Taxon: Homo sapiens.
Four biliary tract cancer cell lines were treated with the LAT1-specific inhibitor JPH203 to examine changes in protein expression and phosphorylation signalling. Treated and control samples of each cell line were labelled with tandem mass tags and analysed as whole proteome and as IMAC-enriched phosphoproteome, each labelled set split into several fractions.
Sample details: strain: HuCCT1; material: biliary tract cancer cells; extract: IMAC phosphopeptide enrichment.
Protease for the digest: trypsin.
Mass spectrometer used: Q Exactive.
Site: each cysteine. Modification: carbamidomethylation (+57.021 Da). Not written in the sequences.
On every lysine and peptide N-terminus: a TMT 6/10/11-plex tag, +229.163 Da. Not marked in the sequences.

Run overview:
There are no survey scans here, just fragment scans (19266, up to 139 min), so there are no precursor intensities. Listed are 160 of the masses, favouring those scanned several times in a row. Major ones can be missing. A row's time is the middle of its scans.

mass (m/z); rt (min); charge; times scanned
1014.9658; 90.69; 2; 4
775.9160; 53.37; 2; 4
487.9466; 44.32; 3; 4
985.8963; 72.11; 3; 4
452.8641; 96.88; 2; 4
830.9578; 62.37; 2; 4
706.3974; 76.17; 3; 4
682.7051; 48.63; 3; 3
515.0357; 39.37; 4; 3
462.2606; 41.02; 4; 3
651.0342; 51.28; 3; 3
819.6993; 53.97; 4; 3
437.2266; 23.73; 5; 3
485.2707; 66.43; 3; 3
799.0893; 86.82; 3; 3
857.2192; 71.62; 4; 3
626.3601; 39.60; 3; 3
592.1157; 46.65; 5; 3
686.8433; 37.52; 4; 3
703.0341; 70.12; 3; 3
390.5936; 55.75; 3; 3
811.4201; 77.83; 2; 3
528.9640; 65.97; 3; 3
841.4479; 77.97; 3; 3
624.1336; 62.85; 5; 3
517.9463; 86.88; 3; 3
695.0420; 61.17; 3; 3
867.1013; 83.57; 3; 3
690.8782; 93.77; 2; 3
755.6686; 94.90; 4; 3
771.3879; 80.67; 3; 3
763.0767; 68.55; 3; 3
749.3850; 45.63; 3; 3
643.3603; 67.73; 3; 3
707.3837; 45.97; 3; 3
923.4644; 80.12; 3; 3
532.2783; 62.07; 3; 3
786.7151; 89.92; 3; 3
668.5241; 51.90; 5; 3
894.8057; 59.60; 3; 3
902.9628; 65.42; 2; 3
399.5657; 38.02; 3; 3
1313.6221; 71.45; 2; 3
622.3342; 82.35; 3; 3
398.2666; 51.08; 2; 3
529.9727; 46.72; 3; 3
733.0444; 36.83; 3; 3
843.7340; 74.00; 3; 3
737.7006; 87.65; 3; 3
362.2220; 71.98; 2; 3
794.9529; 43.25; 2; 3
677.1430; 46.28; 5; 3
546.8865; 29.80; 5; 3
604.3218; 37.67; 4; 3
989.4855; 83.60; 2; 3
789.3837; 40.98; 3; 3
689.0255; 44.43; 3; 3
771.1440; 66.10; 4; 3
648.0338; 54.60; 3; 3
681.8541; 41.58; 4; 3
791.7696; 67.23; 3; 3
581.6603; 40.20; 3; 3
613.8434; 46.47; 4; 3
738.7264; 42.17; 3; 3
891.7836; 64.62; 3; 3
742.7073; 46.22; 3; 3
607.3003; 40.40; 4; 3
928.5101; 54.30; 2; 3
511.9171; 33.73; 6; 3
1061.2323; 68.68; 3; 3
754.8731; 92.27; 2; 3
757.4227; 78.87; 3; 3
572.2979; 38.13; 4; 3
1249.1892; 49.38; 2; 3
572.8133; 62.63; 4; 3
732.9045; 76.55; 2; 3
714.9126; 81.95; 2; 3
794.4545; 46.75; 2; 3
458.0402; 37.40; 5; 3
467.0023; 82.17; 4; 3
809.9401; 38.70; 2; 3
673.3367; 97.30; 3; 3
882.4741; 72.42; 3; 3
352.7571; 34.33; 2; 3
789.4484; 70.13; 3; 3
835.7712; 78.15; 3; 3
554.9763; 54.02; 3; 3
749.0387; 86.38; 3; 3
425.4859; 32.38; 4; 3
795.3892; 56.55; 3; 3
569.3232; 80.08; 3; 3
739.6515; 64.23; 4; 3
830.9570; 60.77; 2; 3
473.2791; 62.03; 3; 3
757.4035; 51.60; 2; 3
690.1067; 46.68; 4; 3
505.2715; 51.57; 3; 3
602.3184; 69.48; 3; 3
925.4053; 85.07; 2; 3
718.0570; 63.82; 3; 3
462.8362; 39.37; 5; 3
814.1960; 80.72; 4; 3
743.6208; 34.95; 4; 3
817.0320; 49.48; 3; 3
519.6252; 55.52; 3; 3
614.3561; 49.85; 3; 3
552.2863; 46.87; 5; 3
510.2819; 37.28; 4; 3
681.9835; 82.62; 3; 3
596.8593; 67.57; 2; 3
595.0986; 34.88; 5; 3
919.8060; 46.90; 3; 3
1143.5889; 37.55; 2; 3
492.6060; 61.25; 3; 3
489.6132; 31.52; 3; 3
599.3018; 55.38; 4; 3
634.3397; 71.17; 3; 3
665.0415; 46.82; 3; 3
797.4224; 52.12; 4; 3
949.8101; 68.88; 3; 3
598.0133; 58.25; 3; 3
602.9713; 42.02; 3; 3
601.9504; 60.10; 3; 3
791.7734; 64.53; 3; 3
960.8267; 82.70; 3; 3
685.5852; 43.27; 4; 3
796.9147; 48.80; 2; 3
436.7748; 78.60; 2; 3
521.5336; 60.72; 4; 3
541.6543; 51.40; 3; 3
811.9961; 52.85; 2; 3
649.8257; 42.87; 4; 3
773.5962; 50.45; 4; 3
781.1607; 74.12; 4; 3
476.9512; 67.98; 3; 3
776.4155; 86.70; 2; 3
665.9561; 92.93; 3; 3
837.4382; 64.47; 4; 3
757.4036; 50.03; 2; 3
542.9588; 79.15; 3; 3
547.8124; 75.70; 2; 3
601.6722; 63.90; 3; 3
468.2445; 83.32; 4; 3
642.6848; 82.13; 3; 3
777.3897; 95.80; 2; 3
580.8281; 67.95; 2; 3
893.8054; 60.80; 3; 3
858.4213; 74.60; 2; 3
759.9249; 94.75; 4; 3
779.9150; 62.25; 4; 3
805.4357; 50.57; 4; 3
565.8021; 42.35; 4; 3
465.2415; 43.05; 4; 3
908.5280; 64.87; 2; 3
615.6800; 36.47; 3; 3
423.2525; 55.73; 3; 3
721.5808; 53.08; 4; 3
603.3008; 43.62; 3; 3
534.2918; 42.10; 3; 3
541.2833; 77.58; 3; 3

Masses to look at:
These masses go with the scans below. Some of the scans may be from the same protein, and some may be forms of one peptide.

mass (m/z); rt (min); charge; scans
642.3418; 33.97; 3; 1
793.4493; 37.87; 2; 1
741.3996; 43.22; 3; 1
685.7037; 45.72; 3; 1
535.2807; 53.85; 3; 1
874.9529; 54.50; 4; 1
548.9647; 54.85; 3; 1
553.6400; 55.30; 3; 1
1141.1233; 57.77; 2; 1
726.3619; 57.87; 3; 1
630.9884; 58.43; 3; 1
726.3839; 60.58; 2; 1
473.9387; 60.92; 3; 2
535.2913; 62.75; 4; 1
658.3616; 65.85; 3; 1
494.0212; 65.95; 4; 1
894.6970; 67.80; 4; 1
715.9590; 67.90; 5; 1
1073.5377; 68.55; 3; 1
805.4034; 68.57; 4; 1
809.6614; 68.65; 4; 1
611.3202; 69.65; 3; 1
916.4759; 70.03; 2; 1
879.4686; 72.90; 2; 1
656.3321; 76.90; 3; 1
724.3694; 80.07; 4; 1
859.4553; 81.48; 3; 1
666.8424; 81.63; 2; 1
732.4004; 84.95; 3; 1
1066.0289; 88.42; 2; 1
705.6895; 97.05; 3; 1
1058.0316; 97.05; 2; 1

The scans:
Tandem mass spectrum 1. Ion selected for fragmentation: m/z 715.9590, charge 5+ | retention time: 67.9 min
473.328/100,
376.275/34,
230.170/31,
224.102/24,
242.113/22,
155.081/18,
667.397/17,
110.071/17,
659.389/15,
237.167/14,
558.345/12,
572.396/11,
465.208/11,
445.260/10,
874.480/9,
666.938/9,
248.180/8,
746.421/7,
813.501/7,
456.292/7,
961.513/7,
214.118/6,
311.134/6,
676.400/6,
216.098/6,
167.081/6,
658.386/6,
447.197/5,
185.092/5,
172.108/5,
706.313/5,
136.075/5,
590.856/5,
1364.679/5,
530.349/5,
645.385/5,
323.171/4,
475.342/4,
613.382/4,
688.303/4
Likeliest peptide: TNLTSQSSTTNLPGSPGSPGSPGSPGS(ph)PGSVPK
Confidence in the match: 25%
Next best: TNLTSQSSTTNLPGS(ph)PGSPGSPGSPGSPGSVPK, probability 15%; TNLTSQSSTTNLPGSPGS(ph)PGSPGSPGSPGSVPK, probability 15%; TNLTSQSSTTNLPGSPGSPGS(ph)PGSPGSPGSVPK, probability 15%
Localization is not certain.
Identified fragments (best match): y2 (473.328), y1 (376.275), intact tag (230.170), internal-PGS-H2O (224.102), internal-PGS (242.113), internal-PG (155.081), b4 (659.389), y2++ (237.167), b3 (558.345), y3 (572.396), b2 (445.260), b6 (874.480), b5 (746.421), y6 (813.501), b7 (961.513), internal-SQ (216.098), internal-SP-H2O (167.081), internal-SP (185.092), b11 (1364.679), a3 (530.349)

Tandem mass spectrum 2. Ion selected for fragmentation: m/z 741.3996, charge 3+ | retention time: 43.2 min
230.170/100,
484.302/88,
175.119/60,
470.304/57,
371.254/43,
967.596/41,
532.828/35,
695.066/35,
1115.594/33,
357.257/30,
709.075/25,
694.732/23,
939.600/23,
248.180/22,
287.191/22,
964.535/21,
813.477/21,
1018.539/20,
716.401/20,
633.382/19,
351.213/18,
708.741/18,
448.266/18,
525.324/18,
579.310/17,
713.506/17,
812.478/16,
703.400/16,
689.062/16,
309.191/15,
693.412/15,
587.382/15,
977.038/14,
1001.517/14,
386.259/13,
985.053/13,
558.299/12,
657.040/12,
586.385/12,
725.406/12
Likeliest peptide: GPKPEPPGSGS(ph)PAPPRR
Confidence in the match: 85%
Next best: GPKPEPPGS(ph)GSPAPPRR, probability 5%
Localization is not certain.
Identified fragments (best match): intact tag (230.170), b5++ (484.302), y1 (175.119), b3++ (371.254), b5 (967.596), b6++ (532.828), precursor-H3PO4+++ iso1 (709.075), a5 (939.600), b1 (287.191), b11-H3PO4++ (716.401), internal-PPR (351.213), precursor-H3PO4+++ (708.741), y4 (525.324), y12-H3PO4++ (579.310), a3 (713.506), y6 (693.412)

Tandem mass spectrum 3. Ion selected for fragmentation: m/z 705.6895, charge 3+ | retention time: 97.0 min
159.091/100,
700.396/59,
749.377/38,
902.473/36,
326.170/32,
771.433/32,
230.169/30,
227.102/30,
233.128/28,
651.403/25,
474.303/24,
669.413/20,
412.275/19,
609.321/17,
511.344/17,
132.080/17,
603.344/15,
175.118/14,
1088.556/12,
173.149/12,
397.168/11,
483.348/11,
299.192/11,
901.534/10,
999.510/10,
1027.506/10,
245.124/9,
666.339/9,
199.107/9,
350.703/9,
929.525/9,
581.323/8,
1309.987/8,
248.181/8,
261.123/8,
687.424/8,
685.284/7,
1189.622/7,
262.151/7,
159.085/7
Likeliest peptide: S(ph)LVGTPYWMAPEVISR
Confidence in the match: 99%
Identified fragments: Imm-W (159.091), y6 (700.396), b5-H2O (749.377), y8 (902.473), internal-PEV (326.170), y7 (771.433), intact tag (230.169), internal-PE (227.102), internal-PY-CO (233.128), y4 (474.303), b5-H3PO4 (669.413), b2-H3PO4 (412.275), b3 (609.321), b3-H3PO4 (511.344), y5 (603.344), y1 (175.118), y9 (1088.556), b1 (397.168), a7 (999.510), b7 (1027.506), y2-NH3 (245.124), b4 (666.339), internal-TP (199.107), y6++ (350.703), b7-H3PO4 (929.525), a3 (581.323), internal-PY (261.123), y2 (262.151)

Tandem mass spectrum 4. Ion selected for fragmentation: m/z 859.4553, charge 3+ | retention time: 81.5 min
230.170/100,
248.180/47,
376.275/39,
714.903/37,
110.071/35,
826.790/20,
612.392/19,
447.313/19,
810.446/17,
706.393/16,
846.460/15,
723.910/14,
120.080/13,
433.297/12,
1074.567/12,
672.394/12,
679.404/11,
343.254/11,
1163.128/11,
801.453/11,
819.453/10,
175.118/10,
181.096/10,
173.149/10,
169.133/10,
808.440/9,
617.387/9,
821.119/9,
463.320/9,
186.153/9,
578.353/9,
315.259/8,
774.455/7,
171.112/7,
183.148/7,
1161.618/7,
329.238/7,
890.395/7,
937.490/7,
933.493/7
Likeliest peptide: RKLS(ph)EMQDLEETMAK
Confidence in the match: 99%
Identified fragments: intact tag (230.170), y1 (376.275), b8-H3PO4++ (714.903), precursor-H3PO4+++ (826.790), y2 (447.313), b7++ (706.393), y4 (679.404), y5 (808.440), b4-H3PO4++ (463.320), y3 (578.353), y6 (937.490)

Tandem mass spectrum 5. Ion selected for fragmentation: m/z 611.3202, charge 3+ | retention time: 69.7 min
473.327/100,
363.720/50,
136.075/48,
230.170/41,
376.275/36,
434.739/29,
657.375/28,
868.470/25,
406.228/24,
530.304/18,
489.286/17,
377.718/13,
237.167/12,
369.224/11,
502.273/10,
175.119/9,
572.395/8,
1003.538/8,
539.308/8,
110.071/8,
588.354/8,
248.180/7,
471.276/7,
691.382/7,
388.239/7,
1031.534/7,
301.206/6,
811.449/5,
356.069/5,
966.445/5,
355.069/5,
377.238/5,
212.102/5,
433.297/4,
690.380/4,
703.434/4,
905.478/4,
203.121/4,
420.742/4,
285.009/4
Likeliest peptide: ASTVS(ph)PGGYMVPK
Confidence in the match: 99%
Identified fragments: y2 (473.327), Imm-Y (136.075), intact tag (230.170), y1 (376.275), b5-H3PO4 (657.375), b8-H3PO4 (868.470), b3 (489.286), y2++ (237.167), y3 (572.395), b4 (588.354), b3-H2O (471.276), b2 (388.239), b9-H3PO4 (1031.534), b1 (301.206), b7-H3PO4 (811.449), b8 (966.445), internal-PGG (212.102), y4 (703.434)

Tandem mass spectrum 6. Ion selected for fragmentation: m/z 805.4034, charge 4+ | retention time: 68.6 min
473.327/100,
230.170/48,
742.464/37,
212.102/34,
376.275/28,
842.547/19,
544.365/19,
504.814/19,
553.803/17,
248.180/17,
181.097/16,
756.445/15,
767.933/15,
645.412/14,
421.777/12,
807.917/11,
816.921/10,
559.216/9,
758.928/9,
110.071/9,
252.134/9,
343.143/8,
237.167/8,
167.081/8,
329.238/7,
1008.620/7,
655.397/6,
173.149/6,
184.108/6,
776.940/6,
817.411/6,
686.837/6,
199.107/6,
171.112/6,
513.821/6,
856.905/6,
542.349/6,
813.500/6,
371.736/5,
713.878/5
Likeliest peptide: VSKS(ph)PS(ph)PASTSTVPNMTDAPTAPK
Confidence in the match: 65%
Next best: VS(ph)KSPS(ph)PASTSTVPNMTDAPTAPK, probability 15%
Localization is not certain.
Identified fragments (best match): y2 (473.327), intact tag (230.170), y5 (742.464), internal-PN (212.102), y1 (376.275), b4-H3PO4 (842.547), y3 (544.365), b6-H3PO4++ (553.803), internal-PT-H2O (181.097), y4 (645.412), b4-H3PO4++ (421.777), internal-PNMTD (559.216), internal-PNM (343.143), y2++ (237.167), b1 (329.238), internal-PN-CO (184.108), b8++ (686.837), internal-PT (199.107), internal-PT-CO (171.112), y6 (813.500), y5++ (371.736)

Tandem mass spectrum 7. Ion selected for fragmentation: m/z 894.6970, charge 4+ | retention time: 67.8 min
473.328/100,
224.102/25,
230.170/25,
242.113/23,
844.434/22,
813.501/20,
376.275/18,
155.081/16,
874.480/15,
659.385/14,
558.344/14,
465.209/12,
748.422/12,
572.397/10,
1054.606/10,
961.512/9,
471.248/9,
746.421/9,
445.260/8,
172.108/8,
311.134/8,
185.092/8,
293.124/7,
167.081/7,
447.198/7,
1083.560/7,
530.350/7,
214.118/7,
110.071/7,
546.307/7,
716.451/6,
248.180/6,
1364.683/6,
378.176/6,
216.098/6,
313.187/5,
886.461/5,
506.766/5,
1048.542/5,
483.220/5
Likeliest peptide: TNLTSQSSTTNLPGS(ph)PGSPGSPGSPGSPGSVPK
Confidence in the match: 20%
Next best: TNLTSQSSTTNLPGSPGS(ph)PGSPGSPGSPGSVPK, probability 20%; TNLTSQSSTTNLPGSPGSPGS(ph)PGSPGSPGSVPK, probability 20%; TNLTSQSSTTNLPGSPGSPGSPGS(ph)PGSPGSVPK, probability 20%
Localization is not certain.
Identified fragments (best match): y2 (473.328), internal-PGS-H2O (224.102), intact tag (230.170), internal-PGS (242.113), y6 (813.501), y1 (376.275), internal-PG (155.081), b6 (874.480), b4 (659.385), b3 (558.344), y3 (572.397), y9 (1054.606), b7 (961.512), b5 (746.421), b2 (445.260), internal-SP (185.092), internal-SP-H2O (167.081), a3 (530.350), y5 (716.451), b11 (1364.683), internal-SQ (216.098), b8 (1048.542), internal-PGSPGS (483.220)

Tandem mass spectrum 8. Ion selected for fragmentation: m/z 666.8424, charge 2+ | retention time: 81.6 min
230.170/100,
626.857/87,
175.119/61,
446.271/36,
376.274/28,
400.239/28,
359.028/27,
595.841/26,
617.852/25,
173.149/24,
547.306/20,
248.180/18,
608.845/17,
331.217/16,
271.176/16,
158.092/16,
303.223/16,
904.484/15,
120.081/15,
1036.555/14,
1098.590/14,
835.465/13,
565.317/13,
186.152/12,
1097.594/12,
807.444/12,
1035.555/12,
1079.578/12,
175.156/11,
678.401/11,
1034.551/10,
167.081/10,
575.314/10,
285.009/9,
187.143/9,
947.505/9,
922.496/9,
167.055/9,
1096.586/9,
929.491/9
Likeliest peptide: TS(ph)FLEGTLR
Confidence in the match: 85%
Next best: TSFLEGT(ph)LR, probability 10%
Localization is not certain.
Identified fragments (best match): intact tag (230.170), y1 (175.119), y4 (446.271), b2-H3PO4 (400.239), precursor-H3PO4++ (617.852), b3-H3PO4 (547.306), b1 (331.217), y2-NH3 (271.176), y1-NH3 (158.092), a1 (303.223), y8-H3PO4 (904.484), Imm-F (120.081), y7 (835.465), y5 (575.314), b7-H3PO4 (947.505)

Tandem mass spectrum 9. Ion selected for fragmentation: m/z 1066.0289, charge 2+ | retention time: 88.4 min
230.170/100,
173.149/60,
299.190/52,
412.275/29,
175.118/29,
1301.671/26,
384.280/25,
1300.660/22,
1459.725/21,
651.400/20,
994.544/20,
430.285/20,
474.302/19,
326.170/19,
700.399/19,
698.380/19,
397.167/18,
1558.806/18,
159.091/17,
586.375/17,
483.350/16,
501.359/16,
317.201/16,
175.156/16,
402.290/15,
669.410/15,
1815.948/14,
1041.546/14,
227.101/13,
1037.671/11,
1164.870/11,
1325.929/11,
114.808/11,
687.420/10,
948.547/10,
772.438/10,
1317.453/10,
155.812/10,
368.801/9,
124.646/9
Compared with scan 3, the neutral mass is about 16.00 Da heavier. Shared peaks include scan 3's y1, y4 and y6.
Likeliest peptide: SLVGTPY(ph)WM(ox)APEVISR
Confidence in the match: 75%
Next best: SLVGT(ph)PYWM(ox)APEVISR, probability 15%
Localization is not certain.
Identified fragments (best match): intact tag (230.170), b2-H2O (412.275), y1 (175.118), b2 (430.285), y4 (474.302), internal-PEV (326.170), y6 (700.399), Imm-W (159.091), b4 (586.375), a3 (501.359), b1 (317.201), a2 (402.290), b5-H2O (669.410), b5 (687.420)

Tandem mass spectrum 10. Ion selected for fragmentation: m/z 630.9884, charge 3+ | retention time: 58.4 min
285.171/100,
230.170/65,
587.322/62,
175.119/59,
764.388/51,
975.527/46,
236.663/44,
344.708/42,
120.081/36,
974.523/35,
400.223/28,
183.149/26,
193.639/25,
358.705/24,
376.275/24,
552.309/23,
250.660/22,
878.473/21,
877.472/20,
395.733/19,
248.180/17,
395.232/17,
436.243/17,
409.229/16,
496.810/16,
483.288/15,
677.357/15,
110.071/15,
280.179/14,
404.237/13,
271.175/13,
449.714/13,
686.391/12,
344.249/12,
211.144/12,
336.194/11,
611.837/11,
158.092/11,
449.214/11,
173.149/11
Likeliest peptide: RNS(ph)FTPLSSSNTIR at M+2
Confidence in the match: 95%
Identified fragments: b3-H3PO4++ (285.171), intact tag (230.170), y1 (175.119), y7 (764.388), y9 iso1 (975.527), Imm-F (120.081), y9 (974.523), internal-PL-CO (183.149), b1++ (193.639), b4-H3PO4++ (358.705), b2++ (250.660), y8 iso1 (878.473), y8 (877.472), b5-H3PO4++ (409.229), b2-NH3 (483.288), y6 (677.357), y2-NH3 (271.175), b5-H2O++ iso1 (449.714), internal-PL (211.144), y1-NH3 (158.092), b5-H2O++ (449.214)

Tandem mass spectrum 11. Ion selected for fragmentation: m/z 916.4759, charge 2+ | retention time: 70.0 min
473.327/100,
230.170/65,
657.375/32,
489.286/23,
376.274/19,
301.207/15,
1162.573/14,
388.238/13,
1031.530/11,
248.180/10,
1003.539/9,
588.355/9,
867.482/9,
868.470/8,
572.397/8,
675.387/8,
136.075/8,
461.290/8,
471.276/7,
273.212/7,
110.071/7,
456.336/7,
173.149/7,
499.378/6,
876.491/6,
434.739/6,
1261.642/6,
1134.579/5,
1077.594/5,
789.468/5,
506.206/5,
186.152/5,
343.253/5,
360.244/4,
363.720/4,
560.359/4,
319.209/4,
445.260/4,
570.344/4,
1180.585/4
The same neutral mass as scan 5, in a different charge state and at about the same time. Shared peaks include that scan's b1, b2, b3, b4, y1, y2 and y3.
Likeliest peptide: ASTVS(ph)PGGYMVPK
Confidence in the match: 99%
Identified fragments: y2 (473.327), intact tag (230.170), b5-H3PO4 (657.375), b3 (489.286), y1 (376.274), b1 (301.207), b10-H3PO4 (1162.573), b2 (388.238), b9-H3PO4 (1031.530), b4 (588.355), precursor-H3PO4++ (867.482), b8-H3PO4 (868.470), y3 (572.397), Imm-Y (136.075), a3 (461.290), b3-H2O (471.276), a1 (273.212), b11-H3PO4 (1261.642), y8 (1077.594), internal-PGGYM (506.206), a2 (360.244), a4 (560.359), b4-H2O (570.344)

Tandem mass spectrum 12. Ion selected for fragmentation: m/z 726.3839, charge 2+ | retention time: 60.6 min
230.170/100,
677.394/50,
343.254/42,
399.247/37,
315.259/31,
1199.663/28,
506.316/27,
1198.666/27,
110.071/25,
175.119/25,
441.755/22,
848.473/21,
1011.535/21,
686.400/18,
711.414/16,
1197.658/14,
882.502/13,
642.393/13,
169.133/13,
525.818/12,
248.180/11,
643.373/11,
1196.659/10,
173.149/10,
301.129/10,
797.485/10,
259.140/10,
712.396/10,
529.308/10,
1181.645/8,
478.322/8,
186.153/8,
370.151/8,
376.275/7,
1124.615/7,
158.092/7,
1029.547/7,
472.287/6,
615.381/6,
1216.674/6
Likeliest peptide: LYHS(ph)LGPVTR
Confidence in the match: 99%
Identified fragments: intact tag (230.170), precursor-H3PO4++ (677.394), b1 (343.254), a1 (315.259), b2 (506.316), Imm-H (110.071), y1 (175.119), b6-H3PO4++ (441.755), y8-H3PO4 (848.473), y9-H3PO4 (1011.535), y7-H3PO4 (711.414), b6-H3PO4 (882.502), y6 (642.393), b3 (643.373), internal-YH (301.129), y2-NH3 (259.140), b4-H3PO4 (712.396), y5 (529.308), a2 (478.322), y1-NH3 (158.092), y4 (472.287), a3 (615.381)

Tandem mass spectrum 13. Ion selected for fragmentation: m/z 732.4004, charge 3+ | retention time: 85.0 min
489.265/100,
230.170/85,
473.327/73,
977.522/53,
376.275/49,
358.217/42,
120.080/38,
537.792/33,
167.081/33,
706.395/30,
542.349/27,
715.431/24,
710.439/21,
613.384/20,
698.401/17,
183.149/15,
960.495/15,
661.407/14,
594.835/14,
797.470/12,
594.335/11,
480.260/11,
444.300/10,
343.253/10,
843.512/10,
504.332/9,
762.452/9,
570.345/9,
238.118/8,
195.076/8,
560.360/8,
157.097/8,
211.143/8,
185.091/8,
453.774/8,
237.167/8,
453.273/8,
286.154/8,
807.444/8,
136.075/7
Likeliest peptide: RTLDFDPLLSPAS(ph)PK
Confidence in the match: 90%
Next best: RTLDFDPLLS(ph)PASPK, probability 10%
Localization is not certain.
Identified fragments (best match): b6++ (489.265), intact tag (230.170), y2 (473.327), b6 (977.522), y1 (376.275), b4++ (358.217), Imm-F (120.080), b7++ (537.792), internal-SP-H2O (167.081), y3-H3PO4 (542.349), b4 (715.431), y5-H3PO4 (710.439), y4-H3PO4 (613.384), b4-NH3 (698.401), internal-PL-CO (183.149), b6-NH3 (960.495), b8++ iso1 (594.835), y6-H3PO4 (797.470), b8++ (594.335), b6-H2O++ (480.260), internal-SP-CO (157.097), internal-PL (211.143), internal-SP (185.091), y2++ (237.167)

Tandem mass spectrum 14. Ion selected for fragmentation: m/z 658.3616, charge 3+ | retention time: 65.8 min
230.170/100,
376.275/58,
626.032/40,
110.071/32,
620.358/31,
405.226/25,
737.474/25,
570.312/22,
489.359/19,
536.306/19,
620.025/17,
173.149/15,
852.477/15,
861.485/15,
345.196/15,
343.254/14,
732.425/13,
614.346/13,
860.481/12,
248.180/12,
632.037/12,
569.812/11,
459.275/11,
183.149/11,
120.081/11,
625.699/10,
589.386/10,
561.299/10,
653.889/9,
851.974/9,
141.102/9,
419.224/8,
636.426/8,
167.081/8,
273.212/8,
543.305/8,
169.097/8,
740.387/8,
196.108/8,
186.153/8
Likeliest peptide: DRS(ph)PSRLDTFLK
Confidence in the match: 85%
Next best: DRSPS(ph)RLDTFLK, probability 15%
Localization is not certain.
Identified fragments (best match): intact tag (230.170), y1 (376.275), y4 (737.474), b3-H3PO4 (570.312), y2 (489.359), b1 (345.196), b8-H3PO4++ (569.812), Imm-F (120.081), precursor-H3PO4+++ (625.699), y3 (636.426)

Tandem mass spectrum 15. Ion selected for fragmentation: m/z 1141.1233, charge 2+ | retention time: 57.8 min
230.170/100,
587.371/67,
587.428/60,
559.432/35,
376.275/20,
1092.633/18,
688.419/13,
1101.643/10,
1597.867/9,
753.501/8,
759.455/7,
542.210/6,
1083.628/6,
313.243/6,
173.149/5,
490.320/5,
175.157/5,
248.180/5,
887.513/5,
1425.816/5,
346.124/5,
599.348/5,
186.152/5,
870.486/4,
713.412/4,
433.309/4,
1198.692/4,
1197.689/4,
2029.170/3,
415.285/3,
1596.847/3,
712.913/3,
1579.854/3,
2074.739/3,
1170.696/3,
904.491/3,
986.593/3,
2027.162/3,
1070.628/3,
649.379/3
Likeliest peptide: KPS(ph)VSEEVQATPNK
Confidence in the match: 70%
Next best: KPSVS(ph)EEVQATPNK, probability 30%
Localization is not certain.
Identified fragments (best match): intact tag (230.170), y3 (587.371), b1 (587.428), a1 (559.432), y1 (376.275), y4 (688.419), b3-H3PO4 (753.501), y5 (759.455), y2 (490.320), y6 (887.513), internal-SEE (346.124), b7-H3PO4++ (599.348), y6-NH3 (870.486), b9-H3PO4++ iso1 (713.412), b7-H3PO4 iso1 (1198.692), b7-H3PO4 (1197.689), y13-H3PO4 (1596.847), b9-H3PO4++ (712.913)

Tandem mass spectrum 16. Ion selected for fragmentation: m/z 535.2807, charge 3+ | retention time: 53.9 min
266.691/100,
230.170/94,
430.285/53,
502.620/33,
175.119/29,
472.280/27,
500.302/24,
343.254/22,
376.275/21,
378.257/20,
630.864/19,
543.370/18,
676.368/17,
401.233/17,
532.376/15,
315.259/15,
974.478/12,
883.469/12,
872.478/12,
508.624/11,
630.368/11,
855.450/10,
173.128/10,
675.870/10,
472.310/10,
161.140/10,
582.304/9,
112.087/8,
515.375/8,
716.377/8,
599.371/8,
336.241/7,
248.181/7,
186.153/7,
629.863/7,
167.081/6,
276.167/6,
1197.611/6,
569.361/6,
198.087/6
Likeliest peptide: ISICSS(ph)DKR
Confidence in the match: 55%
Next best: ISICS(ph)SDKR, probability 40%
Localization is not certain.
Identified fragments (best match): y2++ (266.691), intact tag (230.170), b2 (430.285), precursor-H3PO4+++ (502.620), y1 (175.119), b1 (343.254), b3 (543.370), y2 (532.376), a1 (315.259), b7-H3PO4 (974.478), y8-H3PO4++ (582.304), Imm-R-NH3 (112.087), a3 (515.375)

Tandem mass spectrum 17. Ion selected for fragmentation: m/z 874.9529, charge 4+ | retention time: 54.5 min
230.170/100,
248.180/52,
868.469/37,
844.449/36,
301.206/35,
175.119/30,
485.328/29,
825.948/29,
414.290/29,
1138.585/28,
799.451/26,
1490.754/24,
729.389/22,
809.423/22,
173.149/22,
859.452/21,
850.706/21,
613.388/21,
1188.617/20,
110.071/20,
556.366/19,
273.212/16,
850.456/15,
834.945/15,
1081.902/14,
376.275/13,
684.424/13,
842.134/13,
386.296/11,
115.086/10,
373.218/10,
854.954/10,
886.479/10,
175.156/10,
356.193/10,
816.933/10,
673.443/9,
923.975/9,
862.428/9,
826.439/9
Likeliest peptide: ALAAGADSPKT(ph)EEARPSPAPGPGTPTGTPTR
Confidence in the match: 60%
Next best: ALAAGADS(ph)PKTEEARPSPAPGPGTPTGTPTR, probability 40%
Localization is not certain.
Identified fragments (best match): intact tag (230.170), b8-H2O (868.469), b1 (301.206), y1 (175.119), b3 (485.328), b2 (414.290), y12 (1138.585), b7 (799.451), y16 (1490.754), y7 (729.389), y18++ (859.452), precursor-H3PO4++++ iso1 (850.706), b5 (613.388), b4 (556.366), a1 (273.212), precursor-H3PO4++++ (850.456), b6 (684.424), a2 (386.296), y3 (373.218), b8 (886.479), y3-NH3 (356.193), y19++ (923.975)

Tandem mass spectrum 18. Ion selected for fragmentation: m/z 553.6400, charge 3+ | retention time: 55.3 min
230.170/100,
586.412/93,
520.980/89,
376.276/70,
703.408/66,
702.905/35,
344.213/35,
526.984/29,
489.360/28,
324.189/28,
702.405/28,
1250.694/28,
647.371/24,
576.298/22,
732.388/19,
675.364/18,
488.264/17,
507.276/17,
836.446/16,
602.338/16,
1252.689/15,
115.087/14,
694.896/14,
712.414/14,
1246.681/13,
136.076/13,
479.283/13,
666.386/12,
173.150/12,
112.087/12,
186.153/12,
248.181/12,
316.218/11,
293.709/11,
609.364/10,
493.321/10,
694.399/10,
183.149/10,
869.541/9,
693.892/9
Likeliest peptide: NYS(ph)VGSRPLK
Confidence in the match: 99%
Identified fragments: intact tag (230.170), y3 (586.412), precursor-H3PO4+++ (520.980), y1 (376.276), b1 (344.213), y2 (489.360), b3-H3PO4 (576.298), b5-H3PO4 (732.388), b4-H3PO4 (675.364), b7-H3PO4++ (488.264), b2 (507.276), Imm-Y (136.076), a2 (479.283), Imm-R-NH3 (112.087), a1 (316.218), y3++ (293.709), y9-H3PO4++ (609.364), y7++ (493.321), y6-NH3 (869.541)

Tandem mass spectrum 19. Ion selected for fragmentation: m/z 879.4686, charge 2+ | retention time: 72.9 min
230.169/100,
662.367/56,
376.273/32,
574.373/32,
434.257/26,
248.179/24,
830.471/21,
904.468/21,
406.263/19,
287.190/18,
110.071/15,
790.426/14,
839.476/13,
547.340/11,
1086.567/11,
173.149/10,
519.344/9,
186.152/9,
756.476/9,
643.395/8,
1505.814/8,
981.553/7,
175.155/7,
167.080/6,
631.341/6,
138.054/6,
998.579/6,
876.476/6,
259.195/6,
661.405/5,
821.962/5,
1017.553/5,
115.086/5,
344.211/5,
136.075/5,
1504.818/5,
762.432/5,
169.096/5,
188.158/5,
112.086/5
Likeliest peptide: GFIDQNLS(ph)PTK
Confidence in the match: 99%
Identified fragments: intact tag (230.169), b4 (662.367), y1 (376.273), y3 (574.373), b2 (434.257), precursor-H3PO4++ (830.471), b6 (904.468), a2 (406.263), b1 (287.190), b5 (790.426), b3 (547.340), b8-H3PO4 (1086.567), a3 (519.344), y5-H3PO4 (756.476), y4-H3PO4 (643.395), y7-H3PO4 (998.579), a6 (876.476), a1 (259.195), b7 (1017.553), a5 (762.432)

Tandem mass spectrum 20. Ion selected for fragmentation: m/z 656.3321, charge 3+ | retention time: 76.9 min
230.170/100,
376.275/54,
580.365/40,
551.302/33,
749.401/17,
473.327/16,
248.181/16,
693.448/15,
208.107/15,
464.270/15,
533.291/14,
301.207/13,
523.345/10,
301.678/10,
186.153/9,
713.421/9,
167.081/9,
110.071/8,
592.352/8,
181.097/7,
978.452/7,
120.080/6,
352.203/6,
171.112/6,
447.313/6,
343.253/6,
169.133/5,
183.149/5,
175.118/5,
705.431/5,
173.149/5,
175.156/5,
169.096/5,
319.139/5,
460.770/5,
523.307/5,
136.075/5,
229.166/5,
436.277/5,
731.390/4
Likeliest peptide: AYSPTCS(ph)PTLGFK
Confidence in the match: 90%
Next best: AYSPTCSPT(ph)LGFK, probability 5%
Localization is not certain.
Identified fragments (best match): intact tag (230.170), y1 (376.275), y3 (580.365), b3 (551.302), b5 (749.401), y4 (693.448), b2 (464.270), b3-H2O (533.291), b1 (301.207), y2 (523.345), b7-H3PO4 (978.452), Imm-F (120.080), internal-LG (171.112), a3 (523.307), Imm-Y (136.075), a2 (436.277), b5-H2O (731.390)

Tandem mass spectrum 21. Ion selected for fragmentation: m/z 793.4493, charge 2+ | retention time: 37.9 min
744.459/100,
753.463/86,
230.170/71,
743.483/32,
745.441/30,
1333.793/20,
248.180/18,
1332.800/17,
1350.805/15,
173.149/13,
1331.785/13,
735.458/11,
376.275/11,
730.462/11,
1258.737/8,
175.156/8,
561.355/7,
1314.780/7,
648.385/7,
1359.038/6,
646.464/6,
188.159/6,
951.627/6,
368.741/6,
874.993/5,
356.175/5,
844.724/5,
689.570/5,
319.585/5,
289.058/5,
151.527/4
Likeliest peptide: SKS(ph)PSGQK
Confidence in the match: 80%
Next best: S(ph)KSPSGQK, probability 15%
Localization is not certain.
Identified fragments (best match): precursor-H3PO4++ (744.459), intact tag (230.170), b3-H3PO4 (743.483), y5 (745.441), y1 (376.275), y3 (561.355), y4 (648.385), a2 (646.464)

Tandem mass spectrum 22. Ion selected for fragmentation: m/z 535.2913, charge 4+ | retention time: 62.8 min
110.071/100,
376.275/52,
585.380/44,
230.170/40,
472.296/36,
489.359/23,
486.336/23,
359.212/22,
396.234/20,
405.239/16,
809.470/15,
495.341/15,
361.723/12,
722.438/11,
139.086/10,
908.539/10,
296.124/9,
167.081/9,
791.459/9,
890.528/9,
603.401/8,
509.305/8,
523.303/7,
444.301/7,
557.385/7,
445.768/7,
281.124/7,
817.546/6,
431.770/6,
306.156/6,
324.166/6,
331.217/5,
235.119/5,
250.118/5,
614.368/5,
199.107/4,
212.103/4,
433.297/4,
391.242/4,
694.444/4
Likeliest peptide: ELLHSVHPES(ph)PNLK
Confidence in the match: 99%
Identified fragments: Imm-H (110.071), y1 (376.275), b3 (585.380), intact tag (230.170), b2 (472.296), y2 (489.359), b1 (359.212), b5-H2O++ (396.234), b5++ (405.239), b5 (809.470), b4++ (361.723), b4 (722.438), b6 (908.539), b5-H2O (791.459), b6-H2O (890.528), y3 (603.401), b7++ (523.303), a2 (444.301), a3 (557.385), b6-H2O++ (445.768), internal-HSV-H2O (306.156), internal-HSV (324.166), a1 (331.217), internal-HP (235.119), internal-PN (212.103), a4 (694.444)

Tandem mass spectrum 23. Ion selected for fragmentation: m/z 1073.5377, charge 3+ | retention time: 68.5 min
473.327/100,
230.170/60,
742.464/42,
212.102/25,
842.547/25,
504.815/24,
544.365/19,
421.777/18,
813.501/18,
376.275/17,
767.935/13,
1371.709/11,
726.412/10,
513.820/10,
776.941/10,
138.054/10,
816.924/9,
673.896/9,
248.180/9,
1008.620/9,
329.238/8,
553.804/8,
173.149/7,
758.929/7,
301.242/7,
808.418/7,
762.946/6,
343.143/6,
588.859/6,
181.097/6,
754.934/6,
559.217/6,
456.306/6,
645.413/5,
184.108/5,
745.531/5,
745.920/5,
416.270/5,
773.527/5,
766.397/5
Likeliest peptide: VSKS(ph)PS(ph)PASTSTVPNMTDAPTAPK
Confidence in the match: 45%
Next best: VSKS(ph)PSPASTS(ph)TVPNMTDAPTAPK, probability 15%; VSKS(ph)PSPAS(ph)TSTVPNMTDAPTAPK, probability 15%; VSKS(ph)PSPASTST(ph)VPNMTDAPTAPK, probability 10%
Localization is not certain.
Identified fragments (best match): y2 (473.327), intact tag (230.170), y5 (742.464), internal-PN (212.102), b4-H3PO4 (842.547), y3 (544.365), b4-H3PO4++ (421.777), y6 (813.501), y1 (376.275), y11 (1371.709), b1 (329.238), b6-H3PO4++ (553.804), a1 (301.242), internal-PNM (343.143), internal-PNMTD (559.217), y4 (645.413), internal-PN-CO (184.108), a3 (745.531), b2 (416.270), b3 (773.527)

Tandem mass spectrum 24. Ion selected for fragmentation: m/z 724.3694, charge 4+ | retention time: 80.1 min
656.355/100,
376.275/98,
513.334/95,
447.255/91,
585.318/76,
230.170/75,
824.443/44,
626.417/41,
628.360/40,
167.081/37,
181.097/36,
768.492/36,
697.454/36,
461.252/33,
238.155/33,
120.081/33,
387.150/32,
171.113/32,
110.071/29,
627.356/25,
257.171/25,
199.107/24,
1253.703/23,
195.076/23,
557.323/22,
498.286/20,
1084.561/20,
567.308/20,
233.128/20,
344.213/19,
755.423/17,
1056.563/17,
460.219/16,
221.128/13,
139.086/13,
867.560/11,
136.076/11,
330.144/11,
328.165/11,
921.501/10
Likeliest peptide: GGPGSAVS(ph)PYPTFNPSSDVAALHK
Confidence in the match: 99%
Identified fragments: b6 (656.355), y1 (376.275), y2 (513.334), b5 (585.318), intact tag (230.170), b8-H3PO4 (824.443), y3 (626.417), a6 (628.360), internal-PT-H2O (181.097), y5 (768.492), y4 (697.454), Imm-F (120.081), internal-PSSD (387.150), internal-AV (171.113), Imm-H (110.071), y10++ (627.356), y2++ (257.171), internal-PT (199.107), y10 (1253.703), a5 (557.323), b4 (498.286), b10-H3PO4 (1084.561), b5-H2O (567.308), b2 (344.213), b7 (755.423), internal-PTFN (460.219), y6 (867.560), Imm-Y (136.076), b9-H3PO4 (921.501)

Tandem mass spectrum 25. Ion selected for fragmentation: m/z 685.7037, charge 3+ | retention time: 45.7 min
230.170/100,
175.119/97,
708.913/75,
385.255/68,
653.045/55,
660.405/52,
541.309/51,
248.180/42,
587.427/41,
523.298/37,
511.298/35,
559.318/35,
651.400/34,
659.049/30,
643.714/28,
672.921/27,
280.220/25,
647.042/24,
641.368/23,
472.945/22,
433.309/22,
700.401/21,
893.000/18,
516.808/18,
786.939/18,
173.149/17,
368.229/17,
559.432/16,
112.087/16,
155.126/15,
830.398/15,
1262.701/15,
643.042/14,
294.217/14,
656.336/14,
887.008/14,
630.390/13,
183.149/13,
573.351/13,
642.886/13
Likeliest peptide: KPSSSSLRN(deam)S(ph)SPIR
Confidence in the match: 80%
Identified fragments: intact tag (230.170), y1 (175.119), b9++ (708.913), y3 (385.255), precursor-H3PO4+++ (653.045), y5-H3PO4 (541.309), b1 (587.427), b8++ (651.400), b9-NH3++ (700.401), b6++ (516.808), b11-H3PO4++ (786.939), y3-NH3 (368.229), a1 (559.432), Imm-R-NH3 (112.087), b1++ (294.217), y6-H3PO4 (656.336), b7++ (573.351), b8-NH3++ (642.886)

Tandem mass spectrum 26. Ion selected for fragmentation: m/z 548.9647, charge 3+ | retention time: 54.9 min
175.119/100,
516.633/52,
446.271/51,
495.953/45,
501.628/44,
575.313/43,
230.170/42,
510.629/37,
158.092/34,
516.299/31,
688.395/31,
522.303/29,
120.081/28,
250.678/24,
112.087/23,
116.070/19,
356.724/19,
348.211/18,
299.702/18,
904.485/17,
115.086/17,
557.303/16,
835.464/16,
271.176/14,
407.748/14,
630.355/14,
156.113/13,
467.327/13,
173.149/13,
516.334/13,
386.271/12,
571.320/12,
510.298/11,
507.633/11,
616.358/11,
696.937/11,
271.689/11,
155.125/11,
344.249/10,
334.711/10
Compared with scan 8, the neutral mass is about 312.20 Da heavier. Shared peaks include scan 8's y1, y4, y5 and y7.
Likeliest peptide: RRTS(ph)FLEGTLR
Confidence in the match: 85%
Next best: RRT(ph)SFLEGTLR, probability 10%
Localization is not certain.
Identified fragments (best match): y1 (175.119), precursor-H3PO4+++ iso1 (516.633), y4 (446.271), y5 (575.313), intact tag (230.170), y1-NH3 (158.092), precursor-H3PO4+++ (516.299), y6 (688.395), Imm-F (120.081), Imm-R-NH3 (112.087), b4-H3PO4++ (356.724), y8-H3PO4 (904.485), y5-H2O (557.303), y7 (835.464), y2-NH3 (271.176), b9-H3PO4++ (630.355), b1 (386.271), b2++ (271.689)

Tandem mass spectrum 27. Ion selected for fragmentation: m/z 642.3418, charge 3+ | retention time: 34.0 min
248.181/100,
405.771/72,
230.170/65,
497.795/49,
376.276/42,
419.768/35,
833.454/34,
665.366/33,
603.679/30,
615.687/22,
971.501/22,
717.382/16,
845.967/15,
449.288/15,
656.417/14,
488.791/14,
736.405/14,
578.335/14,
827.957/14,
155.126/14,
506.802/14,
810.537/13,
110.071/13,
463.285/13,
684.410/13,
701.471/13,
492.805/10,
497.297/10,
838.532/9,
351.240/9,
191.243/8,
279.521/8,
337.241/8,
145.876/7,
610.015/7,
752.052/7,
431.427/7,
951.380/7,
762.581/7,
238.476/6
Likeliest peptide: KGGHSS(ph)PASSDK
Confidence in the match: 98%
Identified fragments: intact tag (230.170), b6-H3PO4++ (497.795), y1 (376.276), b4++ (419.768), y6 (833.454), y4 (665.366), y5 (736.405), y3 (578.335), a4 (810.537), Imm-H (110.071), b5++ (463.285), b3 (701.471), b4 (838.532), b3++ (351.240)

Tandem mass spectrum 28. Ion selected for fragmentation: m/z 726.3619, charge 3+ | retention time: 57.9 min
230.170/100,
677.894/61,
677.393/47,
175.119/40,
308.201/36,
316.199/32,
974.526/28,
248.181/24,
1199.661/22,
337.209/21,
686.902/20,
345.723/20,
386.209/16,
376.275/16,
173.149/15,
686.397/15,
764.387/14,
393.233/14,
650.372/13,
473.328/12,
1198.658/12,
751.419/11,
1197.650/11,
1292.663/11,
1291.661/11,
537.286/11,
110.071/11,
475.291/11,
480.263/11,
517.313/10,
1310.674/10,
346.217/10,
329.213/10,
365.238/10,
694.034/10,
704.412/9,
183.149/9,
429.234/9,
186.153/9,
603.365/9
Likeliest peptide: MRRN(deam)S(ph)FTPLSSSNTIR
Confidence in the match: 65%
Next best: MRRNSFT(ph)PLSSSNTIR at M+1, probability 15%
Identified fragments (best match): intact tag (230.170), y1 (175.119), y9 (974.526), b3++ (337.209), b4-NH3++ (386.209), y7 (764.387), y12-H3PO4 iso1 (1292.663), y12-H3PO4 (1291.661), b2 (517.313), b5-H3PO4++ (429.234)

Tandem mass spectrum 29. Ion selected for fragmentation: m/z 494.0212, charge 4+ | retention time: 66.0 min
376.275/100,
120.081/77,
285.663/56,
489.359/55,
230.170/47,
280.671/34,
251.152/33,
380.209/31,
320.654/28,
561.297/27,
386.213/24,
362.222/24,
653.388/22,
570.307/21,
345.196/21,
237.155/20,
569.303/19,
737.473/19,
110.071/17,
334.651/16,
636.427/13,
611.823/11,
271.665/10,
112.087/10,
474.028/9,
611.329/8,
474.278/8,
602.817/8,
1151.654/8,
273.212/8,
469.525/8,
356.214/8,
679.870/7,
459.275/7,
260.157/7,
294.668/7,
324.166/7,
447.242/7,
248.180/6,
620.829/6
The same neutral mass as scan 14, at another charge and at about the same time. Shared peaks include scan 14's b1, y1, y2, y3 and y4.
Likeliest peptide: DRS(ph)PSRLDTFLK
Confidence in the match: 98%
Identified fragments: y1 (376.275), Imm-F (120.081), b3-H3PO4++ (285.663), y2 (489.359), intact tag (230.170), b2++ (251.152), y9++ (653.388), b1 (345.196), internal-PSRLD (569.303), y4 (737.473), b3++ (334.651), y3 (636.427), Imm-R-NH3 (112.087), precursor-H3PO4++++ (469.525)

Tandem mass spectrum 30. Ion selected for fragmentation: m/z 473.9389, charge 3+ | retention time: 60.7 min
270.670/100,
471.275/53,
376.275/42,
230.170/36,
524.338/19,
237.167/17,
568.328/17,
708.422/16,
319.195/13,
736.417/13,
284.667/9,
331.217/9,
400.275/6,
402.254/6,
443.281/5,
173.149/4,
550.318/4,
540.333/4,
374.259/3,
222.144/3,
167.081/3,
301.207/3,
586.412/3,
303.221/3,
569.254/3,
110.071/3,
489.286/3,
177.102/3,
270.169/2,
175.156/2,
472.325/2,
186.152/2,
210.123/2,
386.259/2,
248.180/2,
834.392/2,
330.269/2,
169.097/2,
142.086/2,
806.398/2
Likeliest peptide: TAS(ph)PPALPK
Confidence in the match: 99%
Identified fragments: b3-H3PO4 (471.275), y1 (376.275), intact tag (230.170), y2++ (237.167), b4-H3PO4 (568.328), b6-H3PO4 (736.417), b1 (331.217), b2 (402.254), a2 (374.259), y3 (586.412), a1 (303.221), b3 (569.254), b6 (834.392), a6 (806.398)

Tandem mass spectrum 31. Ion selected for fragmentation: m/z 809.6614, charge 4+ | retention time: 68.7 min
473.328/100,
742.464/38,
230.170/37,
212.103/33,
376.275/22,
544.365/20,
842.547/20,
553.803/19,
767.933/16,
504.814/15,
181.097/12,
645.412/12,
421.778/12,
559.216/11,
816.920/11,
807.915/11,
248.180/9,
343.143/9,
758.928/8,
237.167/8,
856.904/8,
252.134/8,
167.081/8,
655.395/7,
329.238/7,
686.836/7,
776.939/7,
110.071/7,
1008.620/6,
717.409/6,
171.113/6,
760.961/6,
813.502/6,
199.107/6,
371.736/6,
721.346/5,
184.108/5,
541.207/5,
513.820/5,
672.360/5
Likeliest peptide: VSKS(ph)PS(ph)PASTSTVPNM(ox)TDAPTAPK at M+1
Confidence in the match: 65%
Next best: VS(ph)KSPS(ph)PASTSTVPNM(ox)TDAPTAPK at M+1, probability 10%
Localization is not certain.
Identified fragments (best match): y2 (473.328), y5 (742.464), intact tag (230.170), internal-PN (212.103), y1 (376.275), y3 (544.365), b4-H3PO4 (842.547), b6-H3PO4++ (553.803), internal-PT-H2O (181.097), y4 (645.412), b4-H3PO4++ (421.778), y2++ (237.167), b1 (329.238), b8++ (686.836), internal-PT-CO (171.113), y6 (813.502), internal-PT (199.107), y5++ (371.736), b9-H2O++ (721.346), internal-PN-CO (184.108)

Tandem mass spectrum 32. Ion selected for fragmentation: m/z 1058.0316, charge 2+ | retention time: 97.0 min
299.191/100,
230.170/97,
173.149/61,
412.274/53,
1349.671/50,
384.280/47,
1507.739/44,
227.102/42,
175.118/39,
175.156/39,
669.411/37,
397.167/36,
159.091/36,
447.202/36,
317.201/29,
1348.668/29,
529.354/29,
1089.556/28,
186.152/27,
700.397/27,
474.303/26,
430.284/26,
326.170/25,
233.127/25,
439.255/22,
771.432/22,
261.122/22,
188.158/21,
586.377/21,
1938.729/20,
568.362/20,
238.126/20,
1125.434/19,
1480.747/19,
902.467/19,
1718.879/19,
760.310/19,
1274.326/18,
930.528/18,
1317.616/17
The same neutral mass as scan 3, at another charge and at about the same time. A modification may sit on another residue here, which would move the fragments between the two sites. Recurring here: that scan's y1, y4, y6, y7 and y8.
Likeliest peptide: SLVGT(ph)PYWMAPEVISR
Confidence in the match: 98%
Identified fragments: intact tag (230.170), b2-H2O (412.274), y1 (175.118), b5-H3PO4 (669.411), Imm-W (159.091), internal-PYW (447.202), b1 (317.201), y11 (1348.668), b3 (529.354), y6 (700.397), y4 (474.303), b2 (430.284), internal-PEV (326.170), internal-PEVI (439.255), y7 (771.432), b4 (586.377), b4-H2O (568.362), y8 (902.467)

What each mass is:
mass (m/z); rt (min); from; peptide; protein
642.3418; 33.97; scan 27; KGGHSS(ph)PASSDK; PRDM2
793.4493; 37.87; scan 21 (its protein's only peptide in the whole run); SKS(ph)PSGQK (site uncertain); RBM12 (rests on one peptide)
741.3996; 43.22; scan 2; GPKPEPPGSGS(ph)PAPPRR (site uncertain); GPATCH8
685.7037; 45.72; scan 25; KPSSSSLRN(deam)S(ph)SPIR (uncertain); PRDM2, if the peptide is right
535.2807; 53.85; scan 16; ISICSS(ph)DKR (site uncertain); HDAC1
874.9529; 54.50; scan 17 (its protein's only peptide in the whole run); ALAAGADSPKT(ph)EEARPSPAPGPGTPTGTPTR (site uncertain); TBC1D10B (rests on one peptide)
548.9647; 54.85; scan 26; RRTS(ph)FLEGTLR (site uncertain); MYO10
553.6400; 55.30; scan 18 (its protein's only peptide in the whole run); NYS(ph)VGSRPLK; PFKFB2 (rests on one peptide)
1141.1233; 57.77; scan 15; KPS(ph)VSEEVQATPNK (site uncertain); GPATCH8
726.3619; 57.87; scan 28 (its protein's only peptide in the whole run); MRRN(deam)S(ph)FTPLSSSNTIR (uncertain); PFKFB2, if the peptide is right (rests on one peptide)
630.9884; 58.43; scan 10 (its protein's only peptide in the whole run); RNS(ph)FTPLSSSNTIR at M+2; PFKFB2 (rests on one peptide)
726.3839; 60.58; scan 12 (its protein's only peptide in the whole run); LYHS(ph)LGPVTR; RALGPS2 (rests on one peptide)
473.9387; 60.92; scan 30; TAS(ph)PPALPK; PRDM2
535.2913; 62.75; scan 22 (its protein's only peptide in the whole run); ELLHSVHPES(ph)PNLK; MTMR6 (rests on one peptide)
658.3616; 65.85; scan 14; DRS(ph)PSRLDTFLK (site uncertain); CEP135
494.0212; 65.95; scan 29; DRS(ph)PSRLDTFLK; CEP135
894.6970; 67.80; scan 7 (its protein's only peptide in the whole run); TNLTSQSSTTNLPGS(ph)PGSPGSPGSPGSPGSVPK (site uncertain); PPP4R3A (rests on one peptide)
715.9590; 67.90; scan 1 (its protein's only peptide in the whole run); TNLTSQSSTTNLPGSPGSPGSPGSPGS(ph)PGSVPK (only a guess); PPP4R3A, if the peptide is right (rests on one peptide)
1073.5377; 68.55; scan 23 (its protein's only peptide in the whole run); VSKS(ph)PS(ph)PASTSTVPNMTDAPTAPK (site uncertain); ICE2 (rests on one peptide)
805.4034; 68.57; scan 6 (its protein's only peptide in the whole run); VSKS(ph)PS(ph)PASTSTVPNMTDAPTAPK (uncertain); ICE2, if the peptide is right (rests on one peptide)
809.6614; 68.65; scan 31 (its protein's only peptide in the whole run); VSKS(ph)PS(ph)PASTSTVPNM(ox)TDAPTAPK at M+1 (uncertain); ICE2, if the peptide is right (rests on one peptide)
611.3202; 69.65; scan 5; ASTVS(ph)PGGYMVPK; AHDC1
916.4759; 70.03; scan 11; ASTVS(ph)PGGYMVPK; AHDC1
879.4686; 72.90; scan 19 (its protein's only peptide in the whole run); GFIDQNLS(ph)PTK; TFDP2 (rests on one peptide)
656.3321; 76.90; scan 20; AYSPTCS(ph)PTLGFK (site uncertain); AHDC1
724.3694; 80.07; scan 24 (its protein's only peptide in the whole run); GGPGSAVS(ph)PYPTFNPSSDVAALHK; ANXA1 (rests on one peptide)
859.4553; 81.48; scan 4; RKLS(ph)EMQDLEETMAK; CEP135
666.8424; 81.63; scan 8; TS(ph)FLEGTLR (site uncertain); MYO10
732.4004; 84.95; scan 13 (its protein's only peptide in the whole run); RTLDFDPLLSPAS(ph)PK (site uncertain); AKIRIN2 (rests on one peptide)
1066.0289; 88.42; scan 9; SLVGTPY(ph)WM(ox)APEVISR (site uncertain); PAK6 (or a close relative)
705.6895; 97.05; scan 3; S(ph)LVGTPYWMAPEVISR; PAK6 (or a close relative)
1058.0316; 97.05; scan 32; SLVGT(ph)PYWMAPEVISR; PAK6 (or a close relative)

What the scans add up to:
- Scans 2 and 15: 2 peptides of G patch domain-containing protein 8 (GPATCH8, Q9UKJ3). These scans cover residues 730-746 and 1105-1118 of its 1502 residues.
- Scans 4, 14 and 29: 2 peptides of Centrosomal protein of 135 kDa (CEP135, Q66GS9). These scans cover residues 353-367 and 437-448 of its 1140 residues.
- Scans 5, 11 and 20: 2 peptides of Transcription factor Gibbin (AHDC1, Q5TGY3). These scans cover residues 1060-1072 and 1397-1409 of its 1603 residues.
- Scans 8 and 26: 2 peptides of Unconventional myosin-X (MYO10, Q9HD67). These scans cover residues 1880-1890 of its 2058 residues.
- Scans 10 and 18: 2 peptides of 6-phosphofructo-2-kinase/fructose-2,6-bisphosphatase 2 (PFKFB2, O60825). These scans cover residues 464-477 and 481-490 of its 505 residues. Scan 28 may belong here too.
- Scans 27 and 30: 2 peptides of PR domain zinc finger protein 2 (PRDM2, Q13029). These scans cover residues 641-649 and 1496-1507 of its 1718 residues. Scan 25 may belong here too.